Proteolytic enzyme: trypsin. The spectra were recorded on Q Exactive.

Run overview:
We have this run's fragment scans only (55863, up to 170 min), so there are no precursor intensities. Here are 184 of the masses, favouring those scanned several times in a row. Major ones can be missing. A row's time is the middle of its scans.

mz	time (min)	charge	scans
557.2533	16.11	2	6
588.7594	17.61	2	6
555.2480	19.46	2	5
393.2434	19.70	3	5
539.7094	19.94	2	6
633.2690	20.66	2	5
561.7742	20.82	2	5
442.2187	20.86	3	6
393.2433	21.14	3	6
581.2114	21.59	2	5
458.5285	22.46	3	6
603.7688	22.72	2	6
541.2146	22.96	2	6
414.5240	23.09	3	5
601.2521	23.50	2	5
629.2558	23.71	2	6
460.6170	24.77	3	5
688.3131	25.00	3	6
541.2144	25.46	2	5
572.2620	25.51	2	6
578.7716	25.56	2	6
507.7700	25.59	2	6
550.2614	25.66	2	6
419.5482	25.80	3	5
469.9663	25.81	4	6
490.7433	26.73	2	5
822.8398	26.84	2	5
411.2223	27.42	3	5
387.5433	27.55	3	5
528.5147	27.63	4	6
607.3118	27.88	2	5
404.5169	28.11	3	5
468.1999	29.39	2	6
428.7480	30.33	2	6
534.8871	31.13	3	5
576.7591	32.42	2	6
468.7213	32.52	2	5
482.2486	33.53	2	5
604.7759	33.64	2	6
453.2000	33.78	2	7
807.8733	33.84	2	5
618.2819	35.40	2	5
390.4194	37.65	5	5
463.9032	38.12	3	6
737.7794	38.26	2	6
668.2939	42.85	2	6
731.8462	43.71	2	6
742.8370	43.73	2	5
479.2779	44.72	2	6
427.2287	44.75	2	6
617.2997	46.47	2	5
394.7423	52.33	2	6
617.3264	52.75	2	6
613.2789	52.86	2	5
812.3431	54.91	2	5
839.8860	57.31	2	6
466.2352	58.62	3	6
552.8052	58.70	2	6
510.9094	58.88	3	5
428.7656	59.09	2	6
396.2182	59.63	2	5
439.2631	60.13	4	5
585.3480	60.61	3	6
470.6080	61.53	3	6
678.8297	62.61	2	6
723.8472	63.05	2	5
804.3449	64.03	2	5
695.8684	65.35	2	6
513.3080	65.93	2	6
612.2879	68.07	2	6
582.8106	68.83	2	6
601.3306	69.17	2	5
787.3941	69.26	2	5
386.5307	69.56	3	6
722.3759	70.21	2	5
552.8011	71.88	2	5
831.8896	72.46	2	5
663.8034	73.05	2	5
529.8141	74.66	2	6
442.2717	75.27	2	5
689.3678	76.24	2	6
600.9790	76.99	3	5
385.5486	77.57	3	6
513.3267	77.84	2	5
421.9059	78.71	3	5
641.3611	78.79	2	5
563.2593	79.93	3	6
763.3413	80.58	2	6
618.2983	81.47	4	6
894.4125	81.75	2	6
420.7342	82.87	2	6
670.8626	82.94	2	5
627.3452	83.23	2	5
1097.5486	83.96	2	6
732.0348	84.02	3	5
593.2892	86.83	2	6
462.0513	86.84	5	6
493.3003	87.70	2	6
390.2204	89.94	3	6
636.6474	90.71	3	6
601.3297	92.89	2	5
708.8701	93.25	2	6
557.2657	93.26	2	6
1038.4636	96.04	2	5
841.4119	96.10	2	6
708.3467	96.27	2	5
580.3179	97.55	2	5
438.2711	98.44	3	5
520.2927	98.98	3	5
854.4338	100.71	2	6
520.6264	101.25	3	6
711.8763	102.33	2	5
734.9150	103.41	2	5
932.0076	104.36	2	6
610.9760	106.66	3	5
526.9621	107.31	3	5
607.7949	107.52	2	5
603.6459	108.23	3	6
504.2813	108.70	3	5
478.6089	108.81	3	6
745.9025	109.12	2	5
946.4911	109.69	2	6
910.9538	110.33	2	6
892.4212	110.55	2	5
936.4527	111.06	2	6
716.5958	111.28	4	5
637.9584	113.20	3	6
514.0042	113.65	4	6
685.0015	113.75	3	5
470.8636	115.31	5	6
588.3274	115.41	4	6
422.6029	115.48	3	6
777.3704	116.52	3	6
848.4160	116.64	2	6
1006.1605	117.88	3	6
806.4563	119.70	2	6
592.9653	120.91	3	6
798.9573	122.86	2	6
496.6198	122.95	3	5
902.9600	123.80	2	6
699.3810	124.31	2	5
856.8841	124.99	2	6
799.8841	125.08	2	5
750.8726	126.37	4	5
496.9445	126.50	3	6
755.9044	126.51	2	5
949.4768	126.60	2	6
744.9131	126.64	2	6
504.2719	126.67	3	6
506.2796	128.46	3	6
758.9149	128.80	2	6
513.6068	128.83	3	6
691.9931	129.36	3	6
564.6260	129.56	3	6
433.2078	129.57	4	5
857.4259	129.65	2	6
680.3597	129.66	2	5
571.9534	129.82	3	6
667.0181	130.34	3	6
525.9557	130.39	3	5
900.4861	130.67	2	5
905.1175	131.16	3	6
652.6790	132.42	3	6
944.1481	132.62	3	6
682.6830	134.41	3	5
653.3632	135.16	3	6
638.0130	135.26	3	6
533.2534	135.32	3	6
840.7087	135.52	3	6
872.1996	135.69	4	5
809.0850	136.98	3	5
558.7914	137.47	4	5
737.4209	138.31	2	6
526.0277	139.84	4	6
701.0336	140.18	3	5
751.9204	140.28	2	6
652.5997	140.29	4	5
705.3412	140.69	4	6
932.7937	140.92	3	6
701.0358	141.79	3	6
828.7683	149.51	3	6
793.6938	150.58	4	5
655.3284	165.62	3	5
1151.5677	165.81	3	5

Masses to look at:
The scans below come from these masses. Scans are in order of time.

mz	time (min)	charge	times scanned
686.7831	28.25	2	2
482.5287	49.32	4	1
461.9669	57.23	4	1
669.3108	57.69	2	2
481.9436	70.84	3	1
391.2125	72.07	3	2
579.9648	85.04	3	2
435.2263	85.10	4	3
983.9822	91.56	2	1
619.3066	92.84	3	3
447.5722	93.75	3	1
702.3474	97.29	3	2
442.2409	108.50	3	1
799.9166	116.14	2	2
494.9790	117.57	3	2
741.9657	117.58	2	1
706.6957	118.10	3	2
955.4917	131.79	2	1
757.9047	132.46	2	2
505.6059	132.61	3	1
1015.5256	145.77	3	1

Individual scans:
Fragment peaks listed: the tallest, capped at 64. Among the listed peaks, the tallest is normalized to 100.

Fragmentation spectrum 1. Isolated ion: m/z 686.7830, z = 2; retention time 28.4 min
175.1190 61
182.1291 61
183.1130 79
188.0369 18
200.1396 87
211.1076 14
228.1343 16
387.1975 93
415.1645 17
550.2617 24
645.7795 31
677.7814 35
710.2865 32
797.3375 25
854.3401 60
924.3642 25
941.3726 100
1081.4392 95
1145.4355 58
Peak annotations:
175.12,y1
200.14,a2
211.11,b2-NH3
228.13,b2
387.20,y3
415.16,b4-NH3
550.26,y4
677.78,precursor-H2O²⁺
710.29,y5
854.34,y7
924.36,y8-NH3
941.37,y8
1081.44,y10-CH4SO
1145.44,y10
Candidate: QVGM(+15.99)SGSC(+57.02)YPDR
Confidence: confident

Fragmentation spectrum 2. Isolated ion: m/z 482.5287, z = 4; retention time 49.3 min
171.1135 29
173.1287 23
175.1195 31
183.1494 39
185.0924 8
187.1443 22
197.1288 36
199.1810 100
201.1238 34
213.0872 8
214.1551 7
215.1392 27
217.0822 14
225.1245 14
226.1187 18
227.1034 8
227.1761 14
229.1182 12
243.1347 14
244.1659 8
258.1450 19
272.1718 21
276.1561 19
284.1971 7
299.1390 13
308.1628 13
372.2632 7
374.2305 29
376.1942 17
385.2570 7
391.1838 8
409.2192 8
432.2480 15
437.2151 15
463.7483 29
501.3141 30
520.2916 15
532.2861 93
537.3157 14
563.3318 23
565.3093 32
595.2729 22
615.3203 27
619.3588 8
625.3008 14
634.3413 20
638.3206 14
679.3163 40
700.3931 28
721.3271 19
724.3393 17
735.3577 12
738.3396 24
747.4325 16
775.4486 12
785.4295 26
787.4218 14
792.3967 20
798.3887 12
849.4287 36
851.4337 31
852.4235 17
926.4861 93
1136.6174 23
Peak annotations:
199.18,a2
227.18,b2
244.17,y2
437.22,int. VEAH
463.75,y7²⁺
501.31,b9²⁺
520.29,y8²⁺
563.33,y4
700.39,y5
926.49,y7
1136.62,y9
Candidate: IIKVEAHPIPEHYRPK
Confidence: fairly confident

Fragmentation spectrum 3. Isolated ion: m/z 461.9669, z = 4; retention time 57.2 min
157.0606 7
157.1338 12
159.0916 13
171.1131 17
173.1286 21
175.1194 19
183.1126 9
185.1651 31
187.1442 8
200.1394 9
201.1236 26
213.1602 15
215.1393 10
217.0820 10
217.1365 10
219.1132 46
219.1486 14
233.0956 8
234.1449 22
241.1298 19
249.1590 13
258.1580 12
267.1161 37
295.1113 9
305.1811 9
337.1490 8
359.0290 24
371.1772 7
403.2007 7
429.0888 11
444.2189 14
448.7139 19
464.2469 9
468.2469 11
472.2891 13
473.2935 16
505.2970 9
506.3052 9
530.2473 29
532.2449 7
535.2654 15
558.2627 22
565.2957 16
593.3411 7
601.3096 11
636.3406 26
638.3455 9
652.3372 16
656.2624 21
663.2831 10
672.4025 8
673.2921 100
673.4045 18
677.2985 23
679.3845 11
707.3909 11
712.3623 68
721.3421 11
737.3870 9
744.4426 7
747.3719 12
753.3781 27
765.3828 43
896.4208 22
Peak annotations:
234.14,y2
241.13,b2-NH3
258.16,b2
337.15,b6²⁺
403.20,int. MKE(+14.02)
444.22,b4
448.71,y7²⁺
505.30,y4
530.25,y8²⁺
532.24,int. EMKE(+14.02)
558.26,b5
636.34,y5
656.26,b6-NH3
673.29,b6
747.37,y6-H2O
765.38,y6
896.42,y7
Candidate: TREGNDLYMEMKE(+14.02)SK
Confidence: tentative
Close rivals: TREGNDLYMEMK(+14.02)ESK [tentative]

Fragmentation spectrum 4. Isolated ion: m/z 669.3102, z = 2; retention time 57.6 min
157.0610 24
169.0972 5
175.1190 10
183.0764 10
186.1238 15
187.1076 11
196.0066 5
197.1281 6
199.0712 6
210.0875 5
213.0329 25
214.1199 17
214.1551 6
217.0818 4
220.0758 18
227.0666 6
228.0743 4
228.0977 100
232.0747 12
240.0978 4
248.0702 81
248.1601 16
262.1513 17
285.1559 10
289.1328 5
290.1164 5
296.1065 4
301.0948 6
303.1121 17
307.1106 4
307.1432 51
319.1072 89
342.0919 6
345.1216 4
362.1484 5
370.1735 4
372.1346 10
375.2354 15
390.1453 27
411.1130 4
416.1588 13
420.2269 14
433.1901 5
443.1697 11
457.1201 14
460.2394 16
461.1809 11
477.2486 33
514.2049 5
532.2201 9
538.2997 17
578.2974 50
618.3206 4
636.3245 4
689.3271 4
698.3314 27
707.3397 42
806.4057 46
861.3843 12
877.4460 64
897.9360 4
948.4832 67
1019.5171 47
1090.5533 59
Peak annotations:
199.07,int. DT-H2O
214.12,int. AAA
217.08,int. DT
220.08,a2
232.07,int. C(+57.02)A
248.07,b2
285.16,int. AAAA
289.13,y2-H2O
290.12,y2-NH3
301.09,b3-H2O
303.11,int. C(+57.02)AA
307.14,y2
319.11,b3
362.15,a4
372.13,b4-H2O
390.15,b4
420.23,y3
433.19,a5
443.17,b5-H2O
461.18,b5
477.25,y4
514.20,b6-H2O
532.22,b6
578.30,y5
806.41,y7
861.38,b9
877.45,y8
948.48,y9
1019.52,y10
1090.55,y11
Candidate: SC(+57.02)AAAAIDTGLC(+57.02)K
Confidence: confident

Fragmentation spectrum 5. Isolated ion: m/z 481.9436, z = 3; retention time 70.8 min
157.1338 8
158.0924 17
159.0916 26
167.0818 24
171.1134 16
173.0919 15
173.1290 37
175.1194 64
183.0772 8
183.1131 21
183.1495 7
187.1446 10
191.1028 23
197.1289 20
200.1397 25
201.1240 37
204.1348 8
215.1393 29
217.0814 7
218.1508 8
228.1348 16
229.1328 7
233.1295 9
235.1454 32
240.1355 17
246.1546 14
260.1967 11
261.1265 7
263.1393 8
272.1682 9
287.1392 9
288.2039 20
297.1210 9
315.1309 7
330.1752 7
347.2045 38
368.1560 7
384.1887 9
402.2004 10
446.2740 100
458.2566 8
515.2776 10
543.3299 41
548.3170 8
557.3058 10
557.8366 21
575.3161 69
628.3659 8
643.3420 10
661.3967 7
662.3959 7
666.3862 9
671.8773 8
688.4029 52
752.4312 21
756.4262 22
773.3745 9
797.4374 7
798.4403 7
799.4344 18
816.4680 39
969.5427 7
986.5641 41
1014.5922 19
Peak annotations:
158.09,y1-NH3
171.11,int. GI
173.09,int. TA
173.13,a2
175.12,y1
183.11,b2-H2O
201.12,b2
217.08,int. SE
229.13,y2-NH3
246.15,y2
330.18,y3-NH3
347.20,y3
402.20,int. SEKG
446.27,y4
458.26,b4
515.28,b5
557.31,y5-H2O
557.84,y10²⁺
575.32,y5
628.37,b6
688.40,y6
756.43,b7
798.44,y7-H2O
799.43,y7-NH3
816.47,y7
969.54,y9-NH3
986.56,y9
Candidate: ISEKGIQLEVTAR
Confidence: confident

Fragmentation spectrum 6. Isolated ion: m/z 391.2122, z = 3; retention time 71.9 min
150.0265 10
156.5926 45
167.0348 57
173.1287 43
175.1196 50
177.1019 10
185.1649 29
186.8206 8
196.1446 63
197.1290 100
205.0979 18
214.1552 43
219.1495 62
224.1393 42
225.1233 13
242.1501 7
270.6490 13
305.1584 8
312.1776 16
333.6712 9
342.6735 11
Peak annotations: -
Candidate: no confident match

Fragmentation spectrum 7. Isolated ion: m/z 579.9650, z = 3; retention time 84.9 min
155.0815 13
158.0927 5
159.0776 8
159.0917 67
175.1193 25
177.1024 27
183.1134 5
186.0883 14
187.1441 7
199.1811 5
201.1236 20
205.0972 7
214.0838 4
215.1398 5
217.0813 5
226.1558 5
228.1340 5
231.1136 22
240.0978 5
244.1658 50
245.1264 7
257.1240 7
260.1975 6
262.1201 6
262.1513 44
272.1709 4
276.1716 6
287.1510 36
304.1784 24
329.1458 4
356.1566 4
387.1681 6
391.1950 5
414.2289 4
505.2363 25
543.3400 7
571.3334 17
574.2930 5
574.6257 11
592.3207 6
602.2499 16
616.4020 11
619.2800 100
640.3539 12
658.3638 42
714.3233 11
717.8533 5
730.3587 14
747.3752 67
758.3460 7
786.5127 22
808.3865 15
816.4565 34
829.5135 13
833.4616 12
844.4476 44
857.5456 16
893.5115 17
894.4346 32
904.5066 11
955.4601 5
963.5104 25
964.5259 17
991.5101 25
Peak annotations:
155.08,int. PG
158.09,y1-NH3
159.09,immonium W
175.12,y1
183.11,int. LS-H2O
201.12,int. LS
217.08,int. ES
245.13,y2-NH3
262.15,y2
276.17,int. FK
287.15,b2-NH3
304.18,b2
391.20,y3
505.24,y4
543.34,a5
571.33,b5
574.29,precursor-NH3³⁺
602.25,y5-NH3
619.28,y5
640.35,b6-H2O
658.36,b6
717.85,y12²⁺
730.36,y6-NH3
747.38,y6
816.46,a7
844.45,b7
894.43,y7
991.51,b8
Candidate: FRPGLSWFKNNESR
Confidence: confident

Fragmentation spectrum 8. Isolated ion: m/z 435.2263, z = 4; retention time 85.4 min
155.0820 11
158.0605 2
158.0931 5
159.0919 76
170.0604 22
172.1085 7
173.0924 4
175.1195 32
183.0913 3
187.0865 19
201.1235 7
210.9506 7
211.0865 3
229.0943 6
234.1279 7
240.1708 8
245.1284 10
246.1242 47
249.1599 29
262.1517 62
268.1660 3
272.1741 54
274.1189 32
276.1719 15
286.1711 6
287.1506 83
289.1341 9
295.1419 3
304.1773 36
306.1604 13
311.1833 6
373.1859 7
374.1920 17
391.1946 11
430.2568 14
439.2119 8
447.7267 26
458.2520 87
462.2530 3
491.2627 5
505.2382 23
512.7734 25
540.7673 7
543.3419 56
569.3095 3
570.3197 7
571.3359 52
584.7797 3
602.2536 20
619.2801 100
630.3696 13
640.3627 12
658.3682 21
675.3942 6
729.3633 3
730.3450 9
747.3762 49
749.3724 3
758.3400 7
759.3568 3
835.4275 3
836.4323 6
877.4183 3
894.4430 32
The same neutral mass as scan 7, at another charge and at about the same time. Shared peaks include that scan's b6, y1, y2, y3, y4, y5, y6 and y7.
Peak annotations:
155.08,int. PG
158.09,y1-NH3
159.09,immonium W
175.12,y1
201.12,int. LS
229.09,int. NN
245.13,y2-NH3
246.12,int. SW-CO
262.15,y2
268.17,int. PGL
274.12,int. SW
276.17,int. FK
286.17,b5²⁺
287.15,b2-NH3
304.18,b2
311.18,int. RPG
373.19,y3-H2O
374.19,y6²⁺
391.19,y3
430.26,a4
439.21,y7-NH3²⁺
447.73,y7²⁺
458.25,b4
462.25,int. WFK
505.24,y4
540.77,y8²⁺
543.34,a5
571.34,b5
602.25,y5-NH3
619.28,y5
630.37,a6
640.36,b6-H2O
658.37,b6
729.36,y6-H2O
730.35,y6-NH3
747.38,y6
877.42,y7-NH3
894.44,y7
Candidate: FRPGLSWFKNNESR
Confidence: confident

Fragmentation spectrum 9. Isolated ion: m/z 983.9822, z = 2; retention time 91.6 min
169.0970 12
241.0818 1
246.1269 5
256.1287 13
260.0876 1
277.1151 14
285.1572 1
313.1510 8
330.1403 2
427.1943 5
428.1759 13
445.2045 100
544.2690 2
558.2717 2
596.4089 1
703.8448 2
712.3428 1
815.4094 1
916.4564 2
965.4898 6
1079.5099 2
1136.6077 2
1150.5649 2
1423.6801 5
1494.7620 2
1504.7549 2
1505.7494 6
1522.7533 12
Peak annotations:
169.10,int. PA
246.13,a2
256.13,int. PAS
260.09,y3-NH3
277.12,y3
285.16,int. LNG
313.15,int. PASG
330.14,y4-H2O
427.19,y5-H2O
428.18,y5-NH3
445.20,y5
544.27,y6
558.27,b5
703.84,b13-NH3²⁺
712.34,b13²⁺
815.41,b7
916.46,b8
1079.51,b9
1423.68,b13
1494.76,a14
1504.75,b14-H2O
1505.75,b14-NH3
1522.75,b14
Candidate: C(+57.02)LNGLKETYSSLGVPASGN
Confidence: fairly confident

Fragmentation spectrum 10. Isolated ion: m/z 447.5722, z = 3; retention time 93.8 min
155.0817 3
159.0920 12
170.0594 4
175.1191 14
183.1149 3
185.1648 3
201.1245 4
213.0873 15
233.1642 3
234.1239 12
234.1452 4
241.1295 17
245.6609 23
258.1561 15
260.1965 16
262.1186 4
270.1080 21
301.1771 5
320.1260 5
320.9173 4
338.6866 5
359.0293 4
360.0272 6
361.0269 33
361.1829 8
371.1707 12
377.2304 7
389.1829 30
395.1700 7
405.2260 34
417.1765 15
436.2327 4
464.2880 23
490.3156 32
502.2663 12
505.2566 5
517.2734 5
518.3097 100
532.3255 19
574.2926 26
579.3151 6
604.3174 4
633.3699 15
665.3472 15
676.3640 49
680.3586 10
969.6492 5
Peak annotations:
213.09,int. PD
241.13,b2-NH3
258.16,b2
260.20,y2
270.11,int. PDG
320.13,int. DGF
338.69,y6²⁺
377.23,a3
405.23,b3
417.18,int. PDGF
464.29,y4
490.32,a4
518.31,b4
579.32,y5
665.35,b5
676.36,y6
Candidate: TRFLM(+15.99)PDGFLK
Confidence: confident

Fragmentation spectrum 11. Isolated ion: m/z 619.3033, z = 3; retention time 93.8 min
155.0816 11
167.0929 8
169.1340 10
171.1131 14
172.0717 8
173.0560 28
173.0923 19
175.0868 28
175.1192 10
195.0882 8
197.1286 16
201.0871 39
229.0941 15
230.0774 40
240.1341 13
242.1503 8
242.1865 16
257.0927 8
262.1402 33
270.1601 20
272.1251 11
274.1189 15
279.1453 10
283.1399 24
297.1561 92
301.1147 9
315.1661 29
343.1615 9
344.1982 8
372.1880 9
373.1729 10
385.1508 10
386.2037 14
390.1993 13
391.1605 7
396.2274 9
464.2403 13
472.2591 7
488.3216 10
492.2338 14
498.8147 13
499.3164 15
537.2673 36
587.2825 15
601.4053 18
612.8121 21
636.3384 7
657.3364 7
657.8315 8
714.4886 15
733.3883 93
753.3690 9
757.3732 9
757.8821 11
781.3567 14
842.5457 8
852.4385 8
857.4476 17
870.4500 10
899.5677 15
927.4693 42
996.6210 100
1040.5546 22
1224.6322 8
Peak annotations:
173.06,b2
230.08,b3
242.15,int. GIA
262.14,y2
272.13,int. AEA
315.17,a4
343.16,b4
344.20,int. PVF
372.19,y3-H2O
373.17,y3-NH3
390.20,y3
391.16,int. FQD
464.24,y8²⁺
472.26,int. PVFQ
537.27,y4
587.28,int. PVFQD
612.81,y10-H2O²⁺
636.34,y5
657.34,y11²⁺
733.39,y6
757.37,y13²⁺
852.44,y7-H2O
870.45,y7
927.47,y8
1040.55,y9
Candidate: GDGIAEAW(+15.99)LGHPVFQDK
Confidence: leaning

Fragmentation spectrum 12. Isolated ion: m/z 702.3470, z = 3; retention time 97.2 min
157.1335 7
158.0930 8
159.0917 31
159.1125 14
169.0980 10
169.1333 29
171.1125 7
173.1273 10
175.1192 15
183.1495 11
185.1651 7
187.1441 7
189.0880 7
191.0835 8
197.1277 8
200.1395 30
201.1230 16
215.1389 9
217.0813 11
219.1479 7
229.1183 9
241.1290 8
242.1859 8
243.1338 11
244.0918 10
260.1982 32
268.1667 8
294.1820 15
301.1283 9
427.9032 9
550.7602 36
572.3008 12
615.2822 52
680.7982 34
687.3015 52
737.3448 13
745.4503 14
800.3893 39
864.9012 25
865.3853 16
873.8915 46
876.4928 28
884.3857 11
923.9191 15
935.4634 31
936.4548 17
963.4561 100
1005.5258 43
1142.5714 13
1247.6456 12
Peak annotations:
189.09,int. ES-CO
215.14,int. D(+14.02)L-CO
217.08,int. ES
241.13,b2-NH3
242.19,y2-H2O
243.13,int. D(+14.02)L
244.09,int. ND(+14.02)
260.20,y2
301.13,int. YH
550.76,b9²⁺
615.28,b10²⁺
680.80,b11²⁺
687.30,b6
737.34,b12²⁺
745.45,y7
800.39,b7
864.90,b15-H2O²⁺
865.39,b15-NH3²⁺
873.89,b15²⁺
876.49,y8
935.46,a8
963.46,b8
1005.53,y9
1142.57,y10
Candidate: TREGND(+14.02)LYHEMIESGVIK
Confidence: tentative
Close rivals: TRE(+14.02)GNDLYHEMIESGVIK [doubtful]; TR(+14.02)EGNDLYHEMIESGVIK [doubtful]

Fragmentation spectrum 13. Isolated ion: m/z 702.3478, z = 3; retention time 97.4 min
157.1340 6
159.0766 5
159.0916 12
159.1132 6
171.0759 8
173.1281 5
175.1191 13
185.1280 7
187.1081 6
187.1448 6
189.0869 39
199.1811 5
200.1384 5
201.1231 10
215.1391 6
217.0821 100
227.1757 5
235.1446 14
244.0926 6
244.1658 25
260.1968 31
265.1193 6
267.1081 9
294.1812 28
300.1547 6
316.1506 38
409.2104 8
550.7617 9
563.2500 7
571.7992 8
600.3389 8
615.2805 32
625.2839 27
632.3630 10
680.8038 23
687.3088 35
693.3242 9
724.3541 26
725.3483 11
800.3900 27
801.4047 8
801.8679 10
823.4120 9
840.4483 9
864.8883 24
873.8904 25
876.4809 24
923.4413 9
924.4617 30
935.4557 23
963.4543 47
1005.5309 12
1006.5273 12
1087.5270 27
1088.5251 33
Peak annotations:
260.20,y2
550.76,b9²⁺
571.80,y10²⁺
615.28,b10²⁺
632.36,y6
680.80,b11²⁺
687.31,b6
800.39,b7
801.87,b13²⁺
864.89,b15-H2O²⁺
873.89,b15²⁺
876.48,y8
935.46,a8
963.45,b8
1005.53,y9
1006.53,y9+i
Candidate: TREGND(+14.02)LYHEMIESGVIK
Confidence: tentative
Close rivals: TRE(+14.02)GNDLYHEMIESGVIK [doubtful]; TR(+14.02)EGNDLYHEMIESGVIK [doubtful]

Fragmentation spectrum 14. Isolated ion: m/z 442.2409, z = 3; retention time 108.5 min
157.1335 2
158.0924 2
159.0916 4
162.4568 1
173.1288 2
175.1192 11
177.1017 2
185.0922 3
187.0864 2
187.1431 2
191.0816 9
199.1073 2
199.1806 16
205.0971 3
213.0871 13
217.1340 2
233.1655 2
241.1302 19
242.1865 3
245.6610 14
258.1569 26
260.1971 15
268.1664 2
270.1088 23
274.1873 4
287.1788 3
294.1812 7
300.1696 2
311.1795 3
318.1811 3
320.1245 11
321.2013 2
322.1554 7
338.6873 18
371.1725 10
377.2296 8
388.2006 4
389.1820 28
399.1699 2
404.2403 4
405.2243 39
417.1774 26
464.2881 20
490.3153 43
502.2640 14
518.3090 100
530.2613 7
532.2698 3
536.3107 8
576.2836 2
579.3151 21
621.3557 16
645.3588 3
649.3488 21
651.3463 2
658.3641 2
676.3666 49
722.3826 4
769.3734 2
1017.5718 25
Compared with scan 10, this peptide measures about 15.99 Da lighter. Shared peaks include that scan's b2, b3, b4, y2, y4, y5, y6 and y6²⁺. Moved by the same mass: scan 10's b5 to 649.35.
Peak annotations:
177.10,int. GF-CO
185.09,int. PD-CO
205.10,int. GF
213.09,int. PD
241.13,b2-NH3
242.19,y2-H2O
258.16,b2
260.20,y2
270.11,int. PDG
318.18,int. GFL
320.12,int. DGF
338.69,y6²⁺
377.23,a3
388.20,b3-NH3
405.22,b3
417.18,int. PDGF
464.29,y4
490.32,a4
518.31,b4
530.26,int. PDGFL
579.32,y5
621.36,a5
649.35,b5
676.37,y6
Candidate: TRFLMPDGFLK
Confidence: confident

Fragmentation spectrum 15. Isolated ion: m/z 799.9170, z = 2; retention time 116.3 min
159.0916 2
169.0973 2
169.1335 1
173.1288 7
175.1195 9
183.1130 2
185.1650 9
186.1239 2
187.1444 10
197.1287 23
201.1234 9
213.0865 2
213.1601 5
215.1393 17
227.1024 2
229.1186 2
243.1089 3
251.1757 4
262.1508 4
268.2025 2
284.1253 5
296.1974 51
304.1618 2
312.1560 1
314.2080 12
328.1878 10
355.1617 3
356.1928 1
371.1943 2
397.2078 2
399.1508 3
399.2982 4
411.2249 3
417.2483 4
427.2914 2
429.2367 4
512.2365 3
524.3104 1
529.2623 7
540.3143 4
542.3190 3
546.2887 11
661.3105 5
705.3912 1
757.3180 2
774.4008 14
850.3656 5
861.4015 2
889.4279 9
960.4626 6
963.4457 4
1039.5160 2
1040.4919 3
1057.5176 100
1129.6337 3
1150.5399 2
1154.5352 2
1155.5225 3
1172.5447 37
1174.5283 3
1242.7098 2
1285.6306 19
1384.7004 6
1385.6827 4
Peak annotations: -
Candidate: unknown

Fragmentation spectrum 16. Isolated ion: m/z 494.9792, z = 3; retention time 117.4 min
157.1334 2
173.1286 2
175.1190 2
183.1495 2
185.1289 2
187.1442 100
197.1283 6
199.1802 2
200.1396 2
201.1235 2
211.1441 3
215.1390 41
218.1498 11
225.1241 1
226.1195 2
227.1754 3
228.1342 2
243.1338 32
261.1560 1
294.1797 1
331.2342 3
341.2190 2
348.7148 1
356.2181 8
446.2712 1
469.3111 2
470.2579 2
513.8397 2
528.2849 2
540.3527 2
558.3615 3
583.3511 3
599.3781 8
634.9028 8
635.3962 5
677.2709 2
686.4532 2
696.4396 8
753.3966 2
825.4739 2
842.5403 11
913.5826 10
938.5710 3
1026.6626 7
Peak annotations:
157.13,int. LA-CO
185.13,int. LA
187.14,a2
197.13,b2-H2O
199.18,int. IL-CO
200.14,y2-H2O
201.12,y2-NH3
215.14,b2
218.15,y2
225.12,int. LE-H2O
227.18,int. IL
228.13,int. NI
243.13,int. LE
331.23,y3
341.22,int. NIL
356.22,int. ILE
469.31,int. KNIL
513.84,y10²⁺
558.36,y5
634.90,y12²⁺
686.45,y6
842.54,y8
913.58,y9
1026.66,y10
Candidate: TILELAGVKNILAK
Confidence: confident

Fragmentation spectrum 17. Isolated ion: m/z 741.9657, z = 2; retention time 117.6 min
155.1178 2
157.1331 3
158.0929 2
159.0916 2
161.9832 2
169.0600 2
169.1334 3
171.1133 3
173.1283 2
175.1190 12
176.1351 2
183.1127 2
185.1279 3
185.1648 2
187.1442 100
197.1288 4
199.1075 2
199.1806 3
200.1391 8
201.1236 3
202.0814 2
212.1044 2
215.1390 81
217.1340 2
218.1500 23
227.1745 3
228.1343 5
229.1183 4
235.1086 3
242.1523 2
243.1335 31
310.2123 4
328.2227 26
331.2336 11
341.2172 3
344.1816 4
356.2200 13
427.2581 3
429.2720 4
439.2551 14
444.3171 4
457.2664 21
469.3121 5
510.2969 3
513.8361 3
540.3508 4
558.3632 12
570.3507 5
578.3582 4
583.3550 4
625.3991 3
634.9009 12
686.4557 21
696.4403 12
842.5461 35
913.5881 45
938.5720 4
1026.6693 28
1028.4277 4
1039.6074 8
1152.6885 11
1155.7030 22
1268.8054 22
Same neutral mass as scan 16, at another charge and at about the same time. The peaks in common include scan 16's y3, y5, y6, y8, y9, y10, y10²⁺ and y12²⁺.
Peak annotations:
157.13,int. LA-CO
185.13,int. LA
187.14,a2
197.13,b2-H2O
199.18,int. IL-CO
200.14,y2-H2O
201.12,y2-NH3
215.14,b2
218.15,y2
227.17,int. IL
228.13,int. NI
242.15,int. LAG
243.13,int. LE
310.21,b3-H2O
328.22,b3
331.23,y3
341.22,int. NIL
356.22,int. ILE
427.26,int. LELA
429.27,a4
439.26,b4-H2O
444.32,y4
457.27,b4
469.31,int. KNIL
513.84,y10²⁺
558.36,y5
570.35,b5
578.36,y11²⁺
634.90,y12²⁺
686.46,y6
842.55,y8
913.59,y9
1026.67,y10
1039.61,b10
1152.69,b11
1155.70,y11
1268.81,y12
Candidate: TILELAGVKNILAK
Confidence: confident

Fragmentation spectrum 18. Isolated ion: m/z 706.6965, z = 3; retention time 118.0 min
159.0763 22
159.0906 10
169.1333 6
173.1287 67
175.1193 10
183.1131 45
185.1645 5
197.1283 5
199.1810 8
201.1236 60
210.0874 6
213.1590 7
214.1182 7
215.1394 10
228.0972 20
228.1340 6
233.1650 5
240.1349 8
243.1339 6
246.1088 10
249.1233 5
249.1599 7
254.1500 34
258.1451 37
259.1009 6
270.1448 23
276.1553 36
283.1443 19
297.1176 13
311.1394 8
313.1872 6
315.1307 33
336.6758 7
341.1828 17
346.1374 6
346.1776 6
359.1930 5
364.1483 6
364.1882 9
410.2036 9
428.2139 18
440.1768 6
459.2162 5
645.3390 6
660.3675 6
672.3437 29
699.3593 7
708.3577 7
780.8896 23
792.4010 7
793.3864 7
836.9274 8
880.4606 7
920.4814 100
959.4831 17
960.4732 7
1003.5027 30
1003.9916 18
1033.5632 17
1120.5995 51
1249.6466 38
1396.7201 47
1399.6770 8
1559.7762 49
Peak annotations:
159.08,int. SA
173.13,a2
183.11,b2-H2O
201.12,b2
228.10,int. SAS-H2O
246.11,int. SAS
254.15,b3-H2O
258.15,y2-H2O
276.16,y2
283.14,int. YF-CO
311.14,int. YF
341.18,b4-H2O
346.14,int. FES-H2O
346.18,int. SIY-H2O
359.19,b4
364.15,int. FES
364.19,int. SIY
428.21,b5-H2O
645.34,int. PYRLD
660.37,y5
836.93,y13²⁺
920.48,y7
959.48,y16²⁺
1033.56,y8
1120.60,y9
1249.65,y10
1396.72,y11
1559.78,y12
Candidate: ISASSIYFESLPYRLDEK
Confidence: confident

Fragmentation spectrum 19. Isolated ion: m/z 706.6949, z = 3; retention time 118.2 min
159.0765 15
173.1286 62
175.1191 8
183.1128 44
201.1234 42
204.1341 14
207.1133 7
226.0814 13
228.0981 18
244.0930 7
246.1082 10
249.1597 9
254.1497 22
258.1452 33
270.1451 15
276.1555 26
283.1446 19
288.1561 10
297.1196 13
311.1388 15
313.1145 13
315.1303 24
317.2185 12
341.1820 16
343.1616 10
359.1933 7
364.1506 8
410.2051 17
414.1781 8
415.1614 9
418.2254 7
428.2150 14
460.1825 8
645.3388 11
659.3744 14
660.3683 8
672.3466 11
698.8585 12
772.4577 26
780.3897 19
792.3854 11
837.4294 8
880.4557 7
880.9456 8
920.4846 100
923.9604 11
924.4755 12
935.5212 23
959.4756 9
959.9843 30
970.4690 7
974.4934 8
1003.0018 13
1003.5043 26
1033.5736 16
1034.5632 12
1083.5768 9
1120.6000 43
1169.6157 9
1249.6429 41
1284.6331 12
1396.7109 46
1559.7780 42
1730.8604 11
Same precursor as scan 18 and at about the same time. Shared peaks include that scan's y5, y7, y8, y9, y10, y11, y12 and y16²⁺.
Peak annotations:
159.08,int. SA
173.13,a2
183.11,b2-H2O
201.12,b2
228.10,int. SAS-H2O
246.11,int. SAS
254.15,b3-H2O
258.15,y2-H2O
270.15,int. SSI-H2O
276.16,y2
283.14,int. YF-CO
288.16,int. SSI
311.14,int. YF
341.18,b4-H2O
359.19,b4
364.15,int. FES
428.22,b5-H2O
645.34,int. PYRLD
660.37,y5
698.86,y11²⁺
780.39,y12²⁺
880.46,y14²⁺
920.48,y7
923.96,y15²⁺
959.48,y16²⁺
1003.00,y17²⁺
1003.50,y17²⁺+i
1033.57,y8
1120.60,y9
1249.64,y10
1396.71,y11
1559.78,y12
Candidate: ISASSIYFESLPYRLDEK
Confidence: confident

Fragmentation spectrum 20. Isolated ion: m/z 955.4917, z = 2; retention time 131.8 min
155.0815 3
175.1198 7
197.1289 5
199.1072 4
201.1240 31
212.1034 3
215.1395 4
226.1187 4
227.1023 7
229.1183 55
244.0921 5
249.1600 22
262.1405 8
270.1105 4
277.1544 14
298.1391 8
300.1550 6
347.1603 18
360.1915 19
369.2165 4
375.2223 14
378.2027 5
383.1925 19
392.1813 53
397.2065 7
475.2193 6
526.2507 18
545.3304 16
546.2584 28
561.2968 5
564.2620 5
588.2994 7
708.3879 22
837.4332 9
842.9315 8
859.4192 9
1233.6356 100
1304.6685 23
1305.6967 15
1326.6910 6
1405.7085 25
Peak annotations:
197.13,int. LT-H2O
199.11,int. PE-CO
201.12,a2
215.14,int. LT
227.10,int. PE
229.12,b2
249.16,int. LY-CO
262.14,y2
277.15,int. LY
298.14,int. APE
300.16,int. EAV
360.19,int. YLT-H2O
375.22,y3
378.20,int. YLT
392.18,b3
397.21,int. PEAV
526.25,int. PEAVE
545.33,y5
588.30,b5-H2O
708.39,y6
837.43,y7
1233.64,y11
1304.67,y12
1405.71,y13
Candidate: DLYLTAPEAVEYGLIDK
Confidence: confident

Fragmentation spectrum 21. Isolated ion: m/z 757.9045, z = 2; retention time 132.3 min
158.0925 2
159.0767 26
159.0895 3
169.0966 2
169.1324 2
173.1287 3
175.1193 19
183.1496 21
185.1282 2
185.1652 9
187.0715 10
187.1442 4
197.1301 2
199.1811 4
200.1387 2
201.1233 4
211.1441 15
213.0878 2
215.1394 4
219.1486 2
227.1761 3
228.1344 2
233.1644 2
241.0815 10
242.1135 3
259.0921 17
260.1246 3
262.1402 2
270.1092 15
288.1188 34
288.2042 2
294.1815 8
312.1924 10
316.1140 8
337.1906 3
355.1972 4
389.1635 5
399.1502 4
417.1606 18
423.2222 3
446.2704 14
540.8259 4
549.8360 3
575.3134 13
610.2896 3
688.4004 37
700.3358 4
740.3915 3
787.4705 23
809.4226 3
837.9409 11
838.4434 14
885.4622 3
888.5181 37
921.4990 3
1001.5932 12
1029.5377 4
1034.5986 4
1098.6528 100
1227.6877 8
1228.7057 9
Peak annotations:
158.09,y1-NH3
159.08,b2
173.13,int. TV-CO
175.12,y1
183.15,int. PL-CO
185.13,int. AI
187.07,int. GE
187.14,int. LT-CO
197.13,int. LT-H2O
201.12,int. TV
211.14,int. PL
215.14,int. LT
241.08,int. EE-H2O
259.09,int. EE
260.12,a3
270.11,b3-H2O
288.12,b3
288.20,y2
294.18,int. PLT-H2O
312.19,int. PLT
316.11,int. GEE
399.15,b4-H2O
417.16,b4
446.27,y4
540.83,y10-H2O²⁺
549.84,y10²⁺
575.31,y5
688.40,y6
787.47,y7
888.52,y8
1001.59,y9
1098.65,y10
1227.69,y11
Candidate: TGEEPLTVLESAIR
Confidence: confident

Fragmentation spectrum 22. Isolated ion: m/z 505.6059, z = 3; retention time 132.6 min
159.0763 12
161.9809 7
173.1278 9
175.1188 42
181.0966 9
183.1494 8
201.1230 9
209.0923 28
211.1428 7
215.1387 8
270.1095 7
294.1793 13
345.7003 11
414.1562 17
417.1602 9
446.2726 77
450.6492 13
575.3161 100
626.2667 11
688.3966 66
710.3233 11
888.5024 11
The same neutral mass as scan 21, in a different charge state and at about the same time. The peaks in common include scan 21's b2, b4, y1, y4, y5, y6 and y8.
Peak annotations:
159.08,b2
173.13,int. TV-CO
175.12,y1
183.15,int. PL-CO
201.12,int. TV
211.14,int. PL
215.14,int. LT
270.11,b3-H2O
417.16,b4
446.27,y4
575.32,y5
688.40,y6
710.32,b7-H2O
888.50,y8
Candidate: TGEEPLTVLESAIR
Confidence: confident

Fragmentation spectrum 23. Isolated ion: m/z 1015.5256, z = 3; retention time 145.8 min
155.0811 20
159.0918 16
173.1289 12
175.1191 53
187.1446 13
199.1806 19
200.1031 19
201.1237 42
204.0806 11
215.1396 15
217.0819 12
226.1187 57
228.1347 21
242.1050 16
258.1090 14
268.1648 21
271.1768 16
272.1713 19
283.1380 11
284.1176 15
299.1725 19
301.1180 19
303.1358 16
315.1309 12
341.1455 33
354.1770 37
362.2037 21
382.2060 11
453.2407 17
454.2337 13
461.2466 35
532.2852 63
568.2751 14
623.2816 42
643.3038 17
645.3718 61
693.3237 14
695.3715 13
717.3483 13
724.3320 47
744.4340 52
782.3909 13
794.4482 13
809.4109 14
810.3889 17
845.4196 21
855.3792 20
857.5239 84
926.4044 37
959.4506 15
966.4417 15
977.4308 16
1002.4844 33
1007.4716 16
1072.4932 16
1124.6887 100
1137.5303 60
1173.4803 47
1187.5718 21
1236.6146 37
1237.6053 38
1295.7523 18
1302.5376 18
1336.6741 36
Peak annotations:
175.12,y1
258.11,b2
268.16,int. PGI
341.15,b3-H2O
454.23,b4-H2O
461.25,y4
532.29,y5
568.28,b5-H2O
645.37,y6
744.43,y7
809.41,b7-H2O
810.39,b7-NH3
857.52,y8
1002.48,y19²⁺
1124.69,y11
1295.75,y13
Candidate: EQTLNQILTEMDGFEGNPGIIVIAATNR
Confidence: fairly confident

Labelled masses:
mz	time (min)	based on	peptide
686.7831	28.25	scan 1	QVGM(+15.99)SGSC(+57.02)YPDR
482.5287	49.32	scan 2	IIKVEAHPIPEHYRPK
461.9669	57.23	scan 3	TREGNDLYMEMKE(+14.02)SK (site uncertain)
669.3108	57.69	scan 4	SC(+57.02)AAAAIDTGLC(+57.02)K
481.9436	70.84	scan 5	ISEKGIQLEVTAR
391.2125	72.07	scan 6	unassigned
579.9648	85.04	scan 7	FRPGLSWFKNNESR
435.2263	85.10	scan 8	FRPGLSWFKNNESR
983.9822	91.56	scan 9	C(+57.02)LNGLKETYSSLGVPASGN
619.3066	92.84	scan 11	GDGIAEAW(+15.99)LGHPVFQDK (uncertain)
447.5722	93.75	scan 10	TRFLM(+15.99)PDGFLK
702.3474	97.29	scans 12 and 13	TREGND(+14.02)LYHEMIESGVIK (site uncertain)
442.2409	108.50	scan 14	TRFLMPDGFLK
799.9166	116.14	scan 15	unassigned
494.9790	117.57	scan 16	TILELAGVKNILAK
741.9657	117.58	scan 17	TILELAGVKNILAK
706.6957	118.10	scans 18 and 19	ISASSIYFESLPYRLDEK
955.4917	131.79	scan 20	DLYLTAPEAVEYGLIDK
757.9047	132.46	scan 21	TGEEPLTVLESAIR
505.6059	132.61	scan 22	TGEEPLTVLESAIR
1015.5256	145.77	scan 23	EQTLNQILTEMDGFEGNPGIIVIAATNR